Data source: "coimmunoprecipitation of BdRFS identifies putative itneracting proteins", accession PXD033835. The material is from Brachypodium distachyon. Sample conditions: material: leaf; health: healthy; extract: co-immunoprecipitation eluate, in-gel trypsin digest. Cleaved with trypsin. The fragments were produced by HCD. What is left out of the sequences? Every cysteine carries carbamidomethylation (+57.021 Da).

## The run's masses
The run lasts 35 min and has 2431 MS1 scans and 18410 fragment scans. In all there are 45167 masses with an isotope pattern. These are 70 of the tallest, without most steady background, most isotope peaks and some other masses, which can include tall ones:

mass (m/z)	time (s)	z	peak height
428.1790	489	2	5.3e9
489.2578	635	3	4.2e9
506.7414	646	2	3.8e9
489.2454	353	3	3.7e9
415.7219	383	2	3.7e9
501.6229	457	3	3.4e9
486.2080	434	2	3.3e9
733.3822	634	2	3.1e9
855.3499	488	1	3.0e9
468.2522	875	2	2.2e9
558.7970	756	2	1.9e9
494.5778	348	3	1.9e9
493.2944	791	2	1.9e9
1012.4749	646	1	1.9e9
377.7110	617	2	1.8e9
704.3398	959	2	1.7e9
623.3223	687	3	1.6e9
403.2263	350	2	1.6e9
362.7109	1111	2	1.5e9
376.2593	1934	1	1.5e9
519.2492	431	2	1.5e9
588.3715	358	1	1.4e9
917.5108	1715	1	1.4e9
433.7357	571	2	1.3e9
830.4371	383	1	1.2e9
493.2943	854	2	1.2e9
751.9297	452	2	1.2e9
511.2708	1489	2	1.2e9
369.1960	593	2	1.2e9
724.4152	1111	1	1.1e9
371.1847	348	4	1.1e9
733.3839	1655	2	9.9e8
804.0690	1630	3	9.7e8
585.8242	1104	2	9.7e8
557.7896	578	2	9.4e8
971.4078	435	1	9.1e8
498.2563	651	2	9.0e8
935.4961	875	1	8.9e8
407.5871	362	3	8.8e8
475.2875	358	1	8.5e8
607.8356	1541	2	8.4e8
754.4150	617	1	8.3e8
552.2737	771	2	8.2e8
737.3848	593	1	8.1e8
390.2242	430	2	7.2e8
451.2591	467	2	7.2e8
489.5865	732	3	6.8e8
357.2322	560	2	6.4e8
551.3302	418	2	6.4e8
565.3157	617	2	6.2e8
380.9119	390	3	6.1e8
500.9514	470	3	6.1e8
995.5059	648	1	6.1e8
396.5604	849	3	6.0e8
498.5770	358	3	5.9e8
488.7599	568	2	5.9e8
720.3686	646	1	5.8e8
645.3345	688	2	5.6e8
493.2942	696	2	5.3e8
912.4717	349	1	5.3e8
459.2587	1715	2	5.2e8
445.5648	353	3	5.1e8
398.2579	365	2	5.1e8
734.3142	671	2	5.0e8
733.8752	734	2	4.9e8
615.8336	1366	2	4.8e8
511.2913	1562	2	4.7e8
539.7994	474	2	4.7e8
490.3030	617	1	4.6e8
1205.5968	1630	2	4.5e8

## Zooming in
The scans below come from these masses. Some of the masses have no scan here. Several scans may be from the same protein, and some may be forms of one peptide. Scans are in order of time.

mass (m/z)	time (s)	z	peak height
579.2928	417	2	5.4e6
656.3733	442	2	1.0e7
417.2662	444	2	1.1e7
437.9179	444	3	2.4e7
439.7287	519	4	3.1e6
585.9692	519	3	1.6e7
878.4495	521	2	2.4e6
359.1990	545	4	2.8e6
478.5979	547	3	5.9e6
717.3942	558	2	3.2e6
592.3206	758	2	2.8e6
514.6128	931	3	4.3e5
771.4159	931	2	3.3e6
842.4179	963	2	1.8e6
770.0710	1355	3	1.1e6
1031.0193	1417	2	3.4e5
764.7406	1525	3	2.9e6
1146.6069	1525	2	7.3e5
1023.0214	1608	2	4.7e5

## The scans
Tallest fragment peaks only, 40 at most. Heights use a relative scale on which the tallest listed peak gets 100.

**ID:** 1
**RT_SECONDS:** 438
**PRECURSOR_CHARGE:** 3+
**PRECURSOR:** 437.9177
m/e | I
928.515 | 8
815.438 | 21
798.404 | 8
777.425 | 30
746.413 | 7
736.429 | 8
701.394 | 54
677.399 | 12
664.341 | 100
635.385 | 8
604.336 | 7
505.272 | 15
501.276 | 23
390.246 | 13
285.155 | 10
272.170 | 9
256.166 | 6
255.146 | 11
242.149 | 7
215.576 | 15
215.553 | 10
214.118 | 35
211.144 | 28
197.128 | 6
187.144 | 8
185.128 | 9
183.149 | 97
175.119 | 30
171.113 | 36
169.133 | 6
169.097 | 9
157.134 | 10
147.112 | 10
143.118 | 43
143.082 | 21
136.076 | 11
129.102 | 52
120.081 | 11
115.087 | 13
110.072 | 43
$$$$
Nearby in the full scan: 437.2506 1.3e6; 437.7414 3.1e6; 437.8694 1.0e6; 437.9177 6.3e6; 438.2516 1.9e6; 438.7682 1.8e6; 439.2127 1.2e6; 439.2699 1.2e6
Peptide: VAAAALNPVDSKR
P(correct): 99%
Source protein: Enoyl reductase (ER) domain-containing protein (LOC100825430, I1I6Q9)
Ion assignments: y1 at 175.119 | y3 at 390.246 | y4 at 505.272 | y5 at 604.336 | y6 at 701.394 | y7 at 815.438 | y8 at 928.515 | b2 at 171.113 | b3 at 242.149 | y7-NH3 at 798.404 | a2 at 143.118 | internal-AAA at 214.118 | internal-AAL at 256.166 | internal-AAAA at 285.155

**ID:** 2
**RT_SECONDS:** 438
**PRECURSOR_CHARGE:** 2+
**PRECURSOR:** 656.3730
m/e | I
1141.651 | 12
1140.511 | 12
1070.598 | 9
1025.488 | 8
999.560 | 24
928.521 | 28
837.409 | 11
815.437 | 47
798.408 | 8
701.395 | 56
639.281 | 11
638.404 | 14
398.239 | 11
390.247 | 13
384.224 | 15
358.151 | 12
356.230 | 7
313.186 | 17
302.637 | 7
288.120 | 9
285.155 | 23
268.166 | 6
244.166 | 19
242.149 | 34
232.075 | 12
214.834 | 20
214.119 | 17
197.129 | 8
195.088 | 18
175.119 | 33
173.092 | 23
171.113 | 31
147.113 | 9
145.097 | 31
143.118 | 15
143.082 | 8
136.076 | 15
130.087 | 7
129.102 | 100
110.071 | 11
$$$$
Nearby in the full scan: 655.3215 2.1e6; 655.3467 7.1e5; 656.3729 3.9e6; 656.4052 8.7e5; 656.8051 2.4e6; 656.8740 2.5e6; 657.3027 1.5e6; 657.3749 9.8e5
The same neutral mass as scan 1, in a different charge state and at about the same time. The peaks in common include that scan's b2, b3, y1, y3, y6, y7 and y8.
Peptide: VAAAALNPVDSKR
P(correct): 99%
Source protein: Enoyl reductase (ER) domain-containing protein (LOC100825430, I1I6Q9)
Ion assignments: y1 at 175.119 | y3 at 390.247 | y6 at 701.395 | y7 at 815.437 | y8 at 928.521 | y9 at 999.560 | y10 at 1070.598 | b2 at 171.113 | b3 at 242.149 | b4 at 313.186 | b5 at 384.224 | y7-NH3 at 798.408 | a2 at 143.118 | a5 at 356.230 | internal-AA at 143.082 | internal-PV at 197.129 | internal-AAA at 214.119 | internal-AAAA at 285.155

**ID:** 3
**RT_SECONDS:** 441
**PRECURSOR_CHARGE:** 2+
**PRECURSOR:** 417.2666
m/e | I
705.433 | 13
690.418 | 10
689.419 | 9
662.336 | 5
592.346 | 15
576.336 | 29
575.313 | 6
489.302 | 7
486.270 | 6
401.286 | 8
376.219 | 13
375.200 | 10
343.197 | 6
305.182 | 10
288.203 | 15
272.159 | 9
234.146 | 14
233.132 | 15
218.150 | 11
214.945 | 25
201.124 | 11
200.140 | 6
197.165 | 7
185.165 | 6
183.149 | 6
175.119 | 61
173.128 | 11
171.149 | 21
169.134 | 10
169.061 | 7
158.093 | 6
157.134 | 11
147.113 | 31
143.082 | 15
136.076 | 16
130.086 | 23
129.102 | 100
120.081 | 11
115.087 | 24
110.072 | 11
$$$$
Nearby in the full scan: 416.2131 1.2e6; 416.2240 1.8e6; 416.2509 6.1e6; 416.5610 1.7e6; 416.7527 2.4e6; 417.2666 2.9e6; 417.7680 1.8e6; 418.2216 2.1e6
Peptide: KLFNLAK
P(correct): 99%
Source protein: 40S ribosomal protein S6 (LOC100822365, I1H4V9)
Ion assignments: y1 at 147.113 | y2 at 218.150 | y5 at 592.346 | y6 at 705.433 | y1-H2O at 129.102 | y1-NH3 at 130.086 | y2-H2O at 200.140 | y2-NH3 at 201.124 | y5-NH3 at 575.313 | b4-NH3 at 486.270 | internal-LFN at 375.200 | imm. F at 120.081
Likely also present: AAISIAASK (2+, m/z 416.25): b2 at 143.082 | y2 at 234.146 | y3 at 305.182 | b4 at 343.197 | y4 at 376.219 | y5 at 489.302 | y6 at 576.336 | y7 at 689.419

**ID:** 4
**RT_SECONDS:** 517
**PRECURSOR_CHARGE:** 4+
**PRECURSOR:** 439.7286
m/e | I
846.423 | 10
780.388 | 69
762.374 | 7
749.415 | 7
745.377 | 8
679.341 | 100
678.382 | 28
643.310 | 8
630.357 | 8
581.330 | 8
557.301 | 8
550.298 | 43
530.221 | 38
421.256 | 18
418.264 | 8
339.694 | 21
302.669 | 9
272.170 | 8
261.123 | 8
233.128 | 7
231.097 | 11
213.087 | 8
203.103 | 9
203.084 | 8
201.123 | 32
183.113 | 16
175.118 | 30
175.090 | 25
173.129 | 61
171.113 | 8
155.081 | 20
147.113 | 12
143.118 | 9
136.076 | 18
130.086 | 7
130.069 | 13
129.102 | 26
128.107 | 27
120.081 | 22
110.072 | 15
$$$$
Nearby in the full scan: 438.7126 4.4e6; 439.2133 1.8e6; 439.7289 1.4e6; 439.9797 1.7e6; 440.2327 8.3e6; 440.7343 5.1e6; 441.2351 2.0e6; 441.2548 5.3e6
Peptide: KGDNDLPGLTDTEKPR
P(correct): 90%
Source protein: 40S ribosomal protein S6 (LOC100822365, I1H4V9)
Ion assignments: y1 at 175.118 | y2 at 272.170 | y5 at 630.357 | y6 at 745.377 | y7 at 846.423 | y10(2+) at 557.301 | b5 at 530.221 | b6 at 643.310

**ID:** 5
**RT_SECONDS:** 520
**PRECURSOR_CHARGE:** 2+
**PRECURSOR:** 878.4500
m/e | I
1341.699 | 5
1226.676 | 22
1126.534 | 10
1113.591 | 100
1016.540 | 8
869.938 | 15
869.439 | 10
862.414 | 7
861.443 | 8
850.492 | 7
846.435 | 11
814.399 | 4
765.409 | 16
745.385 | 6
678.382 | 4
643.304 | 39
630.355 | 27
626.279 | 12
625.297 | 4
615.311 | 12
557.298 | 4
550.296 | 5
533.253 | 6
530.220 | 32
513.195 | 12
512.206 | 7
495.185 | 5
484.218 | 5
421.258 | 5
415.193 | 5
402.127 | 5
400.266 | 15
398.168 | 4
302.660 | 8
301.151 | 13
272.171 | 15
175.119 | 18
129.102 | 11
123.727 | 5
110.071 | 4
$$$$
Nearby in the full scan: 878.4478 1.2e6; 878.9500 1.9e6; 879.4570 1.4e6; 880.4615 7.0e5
The same neutral mass as scan 4, in a different charge state and at about the same time. The peaks in common include that scan's b5, b6, y1, y2, y5, y6, y7 and y10(2+).
Peptide: KGDNDLPGLTDTEKPR
P(correct): 99%
Source protein: 40S ribosomal protein S6 (LOC100822365, I1H4V9)
Ion assignments: y1 at 175.119 | y2 at 272.171 | y3 at 400.266 | y5 at 630.355 | y6 at 745.385 | y7 at 846.435 | y9 at 1016.540 | y10 at 1113.591 | y10(2+) at 557.298 | y11 at 1226.676 | y12 at 1341.699 | y15(2+) at 814.399 | b3 at 301.151 | b4 at 415.193 | b5 at 530.220 | b6 at 643.304 | b11 at 1126.534 | b4-NH3 at 398.168 | b5-H2O at 512.206 | b5-NH3 at 513.195 | b6-H2O at 625.297 | b6-NH3 at 626.279 | a6 at 615.311 | prec-H2O(2+) at 869.439 | prec-NH3(2+) at 869.938 | internal-GDND at 402.127

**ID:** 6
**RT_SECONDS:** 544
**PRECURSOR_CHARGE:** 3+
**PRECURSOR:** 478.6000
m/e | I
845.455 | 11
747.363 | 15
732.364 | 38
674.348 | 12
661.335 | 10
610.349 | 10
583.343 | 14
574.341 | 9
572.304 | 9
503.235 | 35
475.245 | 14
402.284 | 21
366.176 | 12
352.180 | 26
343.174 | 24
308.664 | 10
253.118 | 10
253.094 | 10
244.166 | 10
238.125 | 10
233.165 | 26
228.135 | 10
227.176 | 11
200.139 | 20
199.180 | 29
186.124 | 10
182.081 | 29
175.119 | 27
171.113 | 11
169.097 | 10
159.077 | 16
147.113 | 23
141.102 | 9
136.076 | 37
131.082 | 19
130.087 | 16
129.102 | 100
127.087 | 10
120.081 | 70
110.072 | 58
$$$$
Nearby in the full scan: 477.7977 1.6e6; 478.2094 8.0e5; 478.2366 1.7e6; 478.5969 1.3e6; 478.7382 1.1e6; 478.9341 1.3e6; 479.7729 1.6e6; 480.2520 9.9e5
Peptide: LFNLAKDDDVRK
P(correct): 90%
Source protein: 40S ribosomal protein S6 (LOC100822365, I1H4V9)
Ion assignments: y1 at 147.113 | y3 at 402.284 | y6 at 747.363 | y1-H2O at 129.102 | y1-NH3 at 130.087 | a2 at 233.165 | imm. F at 120.081

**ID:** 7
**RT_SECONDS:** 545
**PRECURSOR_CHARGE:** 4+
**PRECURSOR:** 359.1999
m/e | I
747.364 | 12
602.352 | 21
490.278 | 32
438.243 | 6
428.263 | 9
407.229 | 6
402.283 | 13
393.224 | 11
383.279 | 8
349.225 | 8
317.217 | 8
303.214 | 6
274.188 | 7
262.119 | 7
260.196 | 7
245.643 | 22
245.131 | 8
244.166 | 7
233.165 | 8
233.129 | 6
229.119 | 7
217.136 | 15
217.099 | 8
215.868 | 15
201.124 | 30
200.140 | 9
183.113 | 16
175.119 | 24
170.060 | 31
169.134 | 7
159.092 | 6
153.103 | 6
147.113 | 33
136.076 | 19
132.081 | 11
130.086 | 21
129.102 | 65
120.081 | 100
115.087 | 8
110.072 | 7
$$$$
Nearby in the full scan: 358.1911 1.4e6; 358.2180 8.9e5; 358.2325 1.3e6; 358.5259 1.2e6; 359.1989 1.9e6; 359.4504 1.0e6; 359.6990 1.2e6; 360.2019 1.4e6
The same neutral mass as scan 6, at another charge and at about the same time. The peaks in common include scan 6's y1, y3 and y6.
Peptide: LFNLAKDDDVRK
P(correct): 90%
Source protein: 40S ribosomal protein S6 (LOC100822365, I1H4V9)
Ion assignments: y1 at 147.113 | y2 at 303.214 | y3 at 402.283 | y6 at 747.364 | y1-H2O at 129.102 | y1-NH3 at 130.086 | a2 at 233.165 | imm. F at 120.081

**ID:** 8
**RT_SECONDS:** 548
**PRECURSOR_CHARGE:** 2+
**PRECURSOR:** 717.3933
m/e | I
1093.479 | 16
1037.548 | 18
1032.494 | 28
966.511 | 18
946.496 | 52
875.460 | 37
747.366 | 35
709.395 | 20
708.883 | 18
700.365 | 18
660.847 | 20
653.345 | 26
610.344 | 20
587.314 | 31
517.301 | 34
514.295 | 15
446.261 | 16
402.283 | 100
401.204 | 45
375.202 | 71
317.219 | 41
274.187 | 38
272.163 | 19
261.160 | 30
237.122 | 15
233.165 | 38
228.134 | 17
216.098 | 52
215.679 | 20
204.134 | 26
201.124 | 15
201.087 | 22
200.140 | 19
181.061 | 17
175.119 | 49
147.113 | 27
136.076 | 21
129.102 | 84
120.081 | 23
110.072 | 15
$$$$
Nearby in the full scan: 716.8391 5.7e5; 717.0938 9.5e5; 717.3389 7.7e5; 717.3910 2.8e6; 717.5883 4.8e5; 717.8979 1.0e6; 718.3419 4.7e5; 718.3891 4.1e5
The same neutral mass as scan 7, at another charge and at about the same time. Recurring here: that scan's y1, y3 and y6.
Peptide: LFNLAKDDDVRK
P(correct): 99%
Source protein: 40S ribosomal protein S6 (LOC100822365, I1H4V9)
Ion assignments: y1 at 147.113 | y3 at 402.283 | y6 at 747.366 | y7 at 875.460 | y8 at 946.496 | y10(2+) at 587.314 | y11(2+) at 660.847 | b2 at 261.160 | b3 at 375.202 | b9 at 1032.494 | y1-H2O at 129.102 | a2 at 233.165 | prec-NH3(2+) at 708.883 | internal-AK at 200.140 | internal-NL at 228.134 | imm. F at 120.081

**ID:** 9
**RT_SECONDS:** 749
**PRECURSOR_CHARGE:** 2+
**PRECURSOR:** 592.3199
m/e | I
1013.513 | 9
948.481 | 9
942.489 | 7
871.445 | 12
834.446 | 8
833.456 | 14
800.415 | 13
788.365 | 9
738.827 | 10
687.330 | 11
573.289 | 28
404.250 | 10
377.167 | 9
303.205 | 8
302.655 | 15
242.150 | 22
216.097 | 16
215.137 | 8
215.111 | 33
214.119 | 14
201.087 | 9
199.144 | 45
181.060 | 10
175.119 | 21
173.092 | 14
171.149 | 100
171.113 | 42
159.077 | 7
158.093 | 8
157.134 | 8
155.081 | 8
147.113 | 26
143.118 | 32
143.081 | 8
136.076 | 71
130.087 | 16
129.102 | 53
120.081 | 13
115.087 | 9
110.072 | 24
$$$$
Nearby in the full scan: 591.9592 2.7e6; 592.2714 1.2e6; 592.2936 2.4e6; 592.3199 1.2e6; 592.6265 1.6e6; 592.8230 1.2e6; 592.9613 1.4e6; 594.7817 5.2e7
Relative to scan 1, this peptide measures about 128.11 Da lighter. Recurring here: that scan's b2 and b3. Shifted by that mass: scan 1's y4 to 377.167 (y3 here), y6 to 573.289 (y5 here), y7 to 687.330 (y6 here), y8 to 800.415 (y7 here).
Peptide: VAAAALNPVDS[Formyl]K
P(correct): 90%
Source protein: Enoyl reductase (ER) domain-containing protein (LOC100825430, I1I6Q9)
Ion assignments: y1 at 147.113 | y3 at 377.167 | y5 at 573.289 | y6 at 687.330 | y7 at 800.415 | y8 at 871.445 | y9 at 942.489 | b2 at 171.113 | b3 at 242.150 | y1-H2O at 129.102 | y1-NH3 at 130.087 | a2 at 143.118 | internal-AAA at 214.119

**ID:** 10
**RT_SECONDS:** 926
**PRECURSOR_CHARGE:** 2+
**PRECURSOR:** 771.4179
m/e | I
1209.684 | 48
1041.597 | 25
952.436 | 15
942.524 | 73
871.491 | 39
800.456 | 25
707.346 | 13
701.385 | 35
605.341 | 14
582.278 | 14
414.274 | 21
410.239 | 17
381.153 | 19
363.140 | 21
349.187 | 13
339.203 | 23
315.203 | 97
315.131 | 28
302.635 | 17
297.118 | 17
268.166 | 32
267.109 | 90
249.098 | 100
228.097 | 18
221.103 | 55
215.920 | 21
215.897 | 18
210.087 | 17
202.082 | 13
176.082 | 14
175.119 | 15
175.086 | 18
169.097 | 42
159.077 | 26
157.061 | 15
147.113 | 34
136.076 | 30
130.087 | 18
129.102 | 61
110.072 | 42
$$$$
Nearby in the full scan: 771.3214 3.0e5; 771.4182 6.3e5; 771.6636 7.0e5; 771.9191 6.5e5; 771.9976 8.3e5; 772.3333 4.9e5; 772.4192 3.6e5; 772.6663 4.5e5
Peptide: ASSSPAVAAVATDVPAK
P(correct): 99%
Source protein: Enoyl reductase (ER) domain-containing protein (LOC100825430, I1I6Q9)
Ion assignments: y1 at 147.113 | y3 at 315.203 | y4 at 414.274 | y7 at 701.385 | y8 at 800.456 | y9 at 871.491 | y10 at 942.524 | y11 at 1041.597 | y13 at 1209.684 | y13(2+) at 605.341 | b2 at 159.077 | y1-H2O at 129.102 | y1-NH3 at 130.087 | b3-H2O at 228.097 | b4-H2O at 315.131 | internal-PA at 169.097 | internal-PAV at 268.166 | internal-PAVA at 339.203 | internal-PAVAA at 410.239

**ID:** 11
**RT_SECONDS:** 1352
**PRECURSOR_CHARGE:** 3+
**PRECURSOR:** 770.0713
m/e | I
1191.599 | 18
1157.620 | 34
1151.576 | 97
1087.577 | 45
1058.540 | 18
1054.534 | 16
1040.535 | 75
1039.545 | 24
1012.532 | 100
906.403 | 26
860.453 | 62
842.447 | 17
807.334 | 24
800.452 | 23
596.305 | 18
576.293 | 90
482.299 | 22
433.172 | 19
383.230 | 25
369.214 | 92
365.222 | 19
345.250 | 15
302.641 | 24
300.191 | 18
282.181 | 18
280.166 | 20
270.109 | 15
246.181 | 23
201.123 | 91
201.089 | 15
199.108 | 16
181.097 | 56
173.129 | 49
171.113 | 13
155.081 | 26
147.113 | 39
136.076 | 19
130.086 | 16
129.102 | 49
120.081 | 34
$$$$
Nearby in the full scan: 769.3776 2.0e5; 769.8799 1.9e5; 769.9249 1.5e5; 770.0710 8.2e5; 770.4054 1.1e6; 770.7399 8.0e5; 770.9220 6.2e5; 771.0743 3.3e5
Peptide: FKATDSPLPTVPGYDM[Oxidation]AGVVVK
P(correct): 90%
Source protein: Enoyl reductase (ER) domain-containing protein (LOC100825430, I1I6Q9)
Ion assignments: y1 at 147.113 | y2 at 246.181 | y3 at 345.250 | y3(2+) at 173.129 | y10 at 1054.534 | y11 at 1151.576 | y11(2+) at 576.293 | b8 at 860.453 | b11 at 1157.620 | y1-H2O at 129.102 | y1-NH3 at 130.086 | y11-CH4SO at 1087.577 | b8-H2O at 842.447 | b10-H2O at 1040.535 | internal-PG at 155.081 | internal-PT-CO at 171.113 | internal-PT-H2O at 181.097 | internal-PT at 199.108 | internal-TV at 201.123 | internal-PGYD at 433.172 | imm. F at 120.081 | imm. Y at 136.076

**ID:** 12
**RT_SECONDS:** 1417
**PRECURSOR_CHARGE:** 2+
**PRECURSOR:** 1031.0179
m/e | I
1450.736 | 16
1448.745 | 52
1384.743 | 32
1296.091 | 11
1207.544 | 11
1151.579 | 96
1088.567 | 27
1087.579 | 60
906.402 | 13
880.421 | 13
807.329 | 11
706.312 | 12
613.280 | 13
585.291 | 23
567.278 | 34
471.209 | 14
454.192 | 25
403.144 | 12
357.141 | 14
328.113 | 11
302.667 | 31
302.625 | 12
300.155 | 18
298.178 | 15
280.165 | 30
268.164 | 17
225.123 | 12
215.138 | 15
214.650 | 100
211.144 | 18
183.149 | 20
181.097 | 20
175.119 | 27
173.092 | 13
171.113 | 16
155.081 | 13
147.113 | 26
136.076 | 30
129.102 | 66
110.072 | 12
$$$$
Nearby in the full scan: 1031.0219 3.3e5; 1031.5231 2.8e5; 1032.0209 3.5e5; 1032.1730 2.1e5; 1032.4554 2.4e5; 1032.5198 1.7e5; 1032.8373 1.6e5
Peptide: ATDS[Formyl]PLPTVPGYDM[Oxidation]AGVVVK
P(correct): 35%
Other contenders: something else - 65%
Source protein: Enoyl reductase (ER) domain-containing protein (LOC100825430, I1I6Q9), if the peptide is right
Ion assignments: y1 at 147.113 | y11 at 1151.579 | y14 at 1448.745 | b2 at 173.092 | b4 at 403.144 | b6 at 613.280 | y1-H2O at 129.102 | y11-CH4SO at 1087.579 | y11-H2O(2+) at 567.278 | y14-CH4SO at 1384.743 | b2-H2O at 155.081 | a6 at 585.291 | internal-PTV-H2O at 280.165 | internal-PTV at 298.178 | internal-DS[Formyl]P at 328.113 | imm. Y at 136.076

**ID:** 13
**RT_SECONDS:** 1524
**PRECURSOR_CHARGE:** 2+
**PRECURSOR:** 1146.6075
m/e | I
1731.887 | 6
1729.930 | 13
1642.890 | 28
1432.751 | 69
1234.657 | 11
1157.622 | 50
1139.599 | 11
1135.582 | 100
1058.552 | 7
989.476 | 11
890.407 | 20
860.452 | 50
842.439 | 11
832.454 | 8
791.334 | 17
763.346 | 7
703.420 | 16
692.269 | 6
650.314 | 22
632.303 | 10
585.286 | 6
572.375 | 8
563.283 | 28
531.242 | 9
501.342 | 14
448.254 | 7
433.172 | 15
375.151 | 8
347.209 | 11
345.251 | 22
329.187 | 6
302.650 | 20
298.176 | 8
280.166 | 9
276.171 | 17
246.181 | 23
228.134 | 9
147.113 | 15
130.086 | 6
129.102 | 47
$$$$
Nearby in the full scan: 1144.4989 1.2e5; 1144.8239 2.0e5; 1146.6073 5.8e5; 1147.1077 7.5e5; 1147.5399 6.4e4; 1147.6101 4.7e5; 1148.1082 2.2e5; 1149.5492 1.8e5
Against scan 11, this peptide measures about 15.99 Da lighter. Recurring here: that scan's b8, b11, y1, y2 and y3. Moved by the same mass: that scan's y11 to 1135.582.
Peptide: FKATDSPLPTVPGYDMAGVVVK
P(correct): 99%
Source protein: Enoyl reductase (ER) domain-containing protein (LOC100825430, I1I6Q9)
Ion assignments: y1 at 147.113 | y2 at 246.181 | y3 at 345.251 | y5 at 501.342 | y6 at 572.375 | y7 at 703.420 | y11 at 1135.582 | y12 at 1234.657 | y14 at 1432.751 | y16 at 1642.890 | y17 at 1729.930 | b2 at 276.171 | b3 at 347.209 | b4 at 448.254 | b5 at 563.283 | b6 at 650.314 | b8 at 860.452 | b10 at 1058.552 | b11 at 1157.622 | y1-H2O at 129.102 | y1-NH3 at 130.086 | b6-H2O at 632.303 | b8-H2O at 842.439 | b11-H2O at 1139.599 | a8 at 832.454 | internal-AGV at 228.134 | internal-SPL-H2O at 280.166 | internal-SPL at 298.176 | internal-ATDS at 375.151 | internal-PGYD at 433.172

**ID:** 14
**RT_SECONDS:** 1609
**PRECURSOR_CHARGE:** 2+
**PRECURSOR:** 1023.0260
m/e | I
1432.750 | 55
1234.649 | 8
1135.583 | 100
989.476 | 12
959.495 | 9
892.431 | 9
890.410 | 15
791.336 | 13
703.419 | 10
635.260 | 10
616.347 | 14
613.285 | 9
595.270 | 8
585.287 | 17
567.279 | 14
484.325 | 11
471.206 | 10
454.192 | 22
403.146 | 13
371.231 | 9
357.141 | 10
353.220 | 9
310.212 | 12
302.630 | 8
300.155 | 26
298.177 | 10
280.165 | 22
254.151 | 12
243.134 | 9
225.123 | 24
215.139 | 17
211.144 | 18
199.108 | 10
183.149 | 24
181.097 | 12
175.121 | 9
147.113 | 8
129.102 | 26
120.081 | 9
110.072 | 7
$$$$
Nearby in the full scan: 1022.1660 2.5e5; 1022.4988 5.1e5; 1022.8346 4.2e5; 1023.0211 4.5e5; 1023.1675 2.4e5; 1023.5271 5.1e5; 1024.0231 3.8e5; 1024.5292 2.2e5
Peptide: ATDS[Formyl]PLPTVPGYDMAGVVVK
P(correct): 25%
Other contenders: AT[Formyl]DSPLPTVPGYDMAGVVVK - 10%; something else - 65%
The peaks do not settle the modification site.
Source protein: Enoyl reductase (ER) domain-containing protein (LOC100825430, I1I6Q9), if the peptide is right
Ion assignments, assuming the first: y1 at 147.113 | y7 at 703.419 | y11 at 1135.583 | y12 at 1234.649 | y14 at 1432.750 | b4 at 403.146 | b6 at 613.285 | y1-H2O at 129.102 | b6-H2O at 595.270 | b9-H2O at 892.431 | a6 at 585.287 | internal-VPG at 254.151 | internal-PTV-H2O at 280.165 | internal-PTV at 298.177

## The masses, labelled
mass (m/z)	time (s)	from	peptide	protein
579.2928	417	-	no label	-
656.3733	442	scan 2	VAAAALNPVDSKR	Enoyl reductase (ER) domain-containing protein (I1I6Q9)
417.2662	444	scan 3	KLFNLAK	40S ribosomal protein S6 (I1H4V9)
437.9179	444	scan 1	VAAAALNPVDSKR	Enoyl reductase (ER) domain-containing protein (I1I6Q9)
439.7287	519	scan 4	KGDNDLPGLTDTEKPR	40S ribosomal protein S6 (I1H4V9)
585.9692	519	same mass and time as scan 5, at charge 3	KGDNDLPGLTDTEKPR	40S ribosomal protein S6 (I1H4V9)
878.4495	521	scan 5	KGDNDLPGLTDTEKPR	40S ribosomal protein S6 (I1H4V9)
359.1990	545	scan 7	LFNLAKDDDVRK	40S ribosomal protein S6 (I1H4V9)
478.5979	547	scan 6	LFNLAKDDDVRK	40S ribosomal protein S6 (I1H4V9)
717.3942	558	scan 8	LFNLAKDDDVRK	40S ribosomal protein S6 (I1H4V9)
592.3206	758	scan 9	VAAAALNPVDS[Formyl]K	Enoyl reductase (ER) domain-containing protein (I1I6Q9)
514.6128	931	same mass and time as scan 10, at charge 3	ASSSPAVAAVATDVPAK	Enoyl reductase (ER) domain-containing protein (I1I6Q9)
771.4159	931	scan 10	ASSSPAVAAVATDVPAK	Enoyl reductase (ER) domain-containing protein (I1I6Q9)
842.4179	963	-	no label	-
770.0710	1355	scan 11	FKATDSPLPTVPGYDM[Oxidation]AGVVVK	Enoyl reductase (ER) domain-containing protein (I1I6Q9)
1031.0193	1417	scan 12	ATDS[Formyl]PLPTVPGYDM[Oxidation]AGVVVK (only a guess)	Enoyl reductase (ER) domain-containing protein (I1I6Q9), if the peptide is right
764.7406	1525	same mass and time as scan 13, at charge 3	FKATDSPLPTVPGYDMAGVVVK	Enoyl reductase (ER) domain-containing protein (I1I6Q9)
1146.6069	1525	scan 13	FKATDSPLPTVPGYDMAGVVVK	Enoyl reductase (ER) domain-containing protein (I1I6Q9)
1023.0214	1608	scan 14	ATDS[Formyl]PLPTVPGYDMAGVVVK (only a guess)	Enoyl reductase (ER) domain-containing protein (I1I6Q9), if the peptide is right

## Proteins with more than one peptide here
- Scans 1, 2, 9, 10, 11 and 13: 4 peptides of Enoyl reductase (ER) domain-containing protein (LOC100825430, I1I6Q9). These scans cover residues 59-75, 110-122 and 127-148 of its 384 residues. Scans 12 and 14 may belong here too.
- Scans 3, 4, 5, 6, 7 and 8: 3 peptides of 40S ribosomal protein S6 (LOC100822365, I1H4V9). These scans cover residues 118-133 and 145-157 of its 250 residues.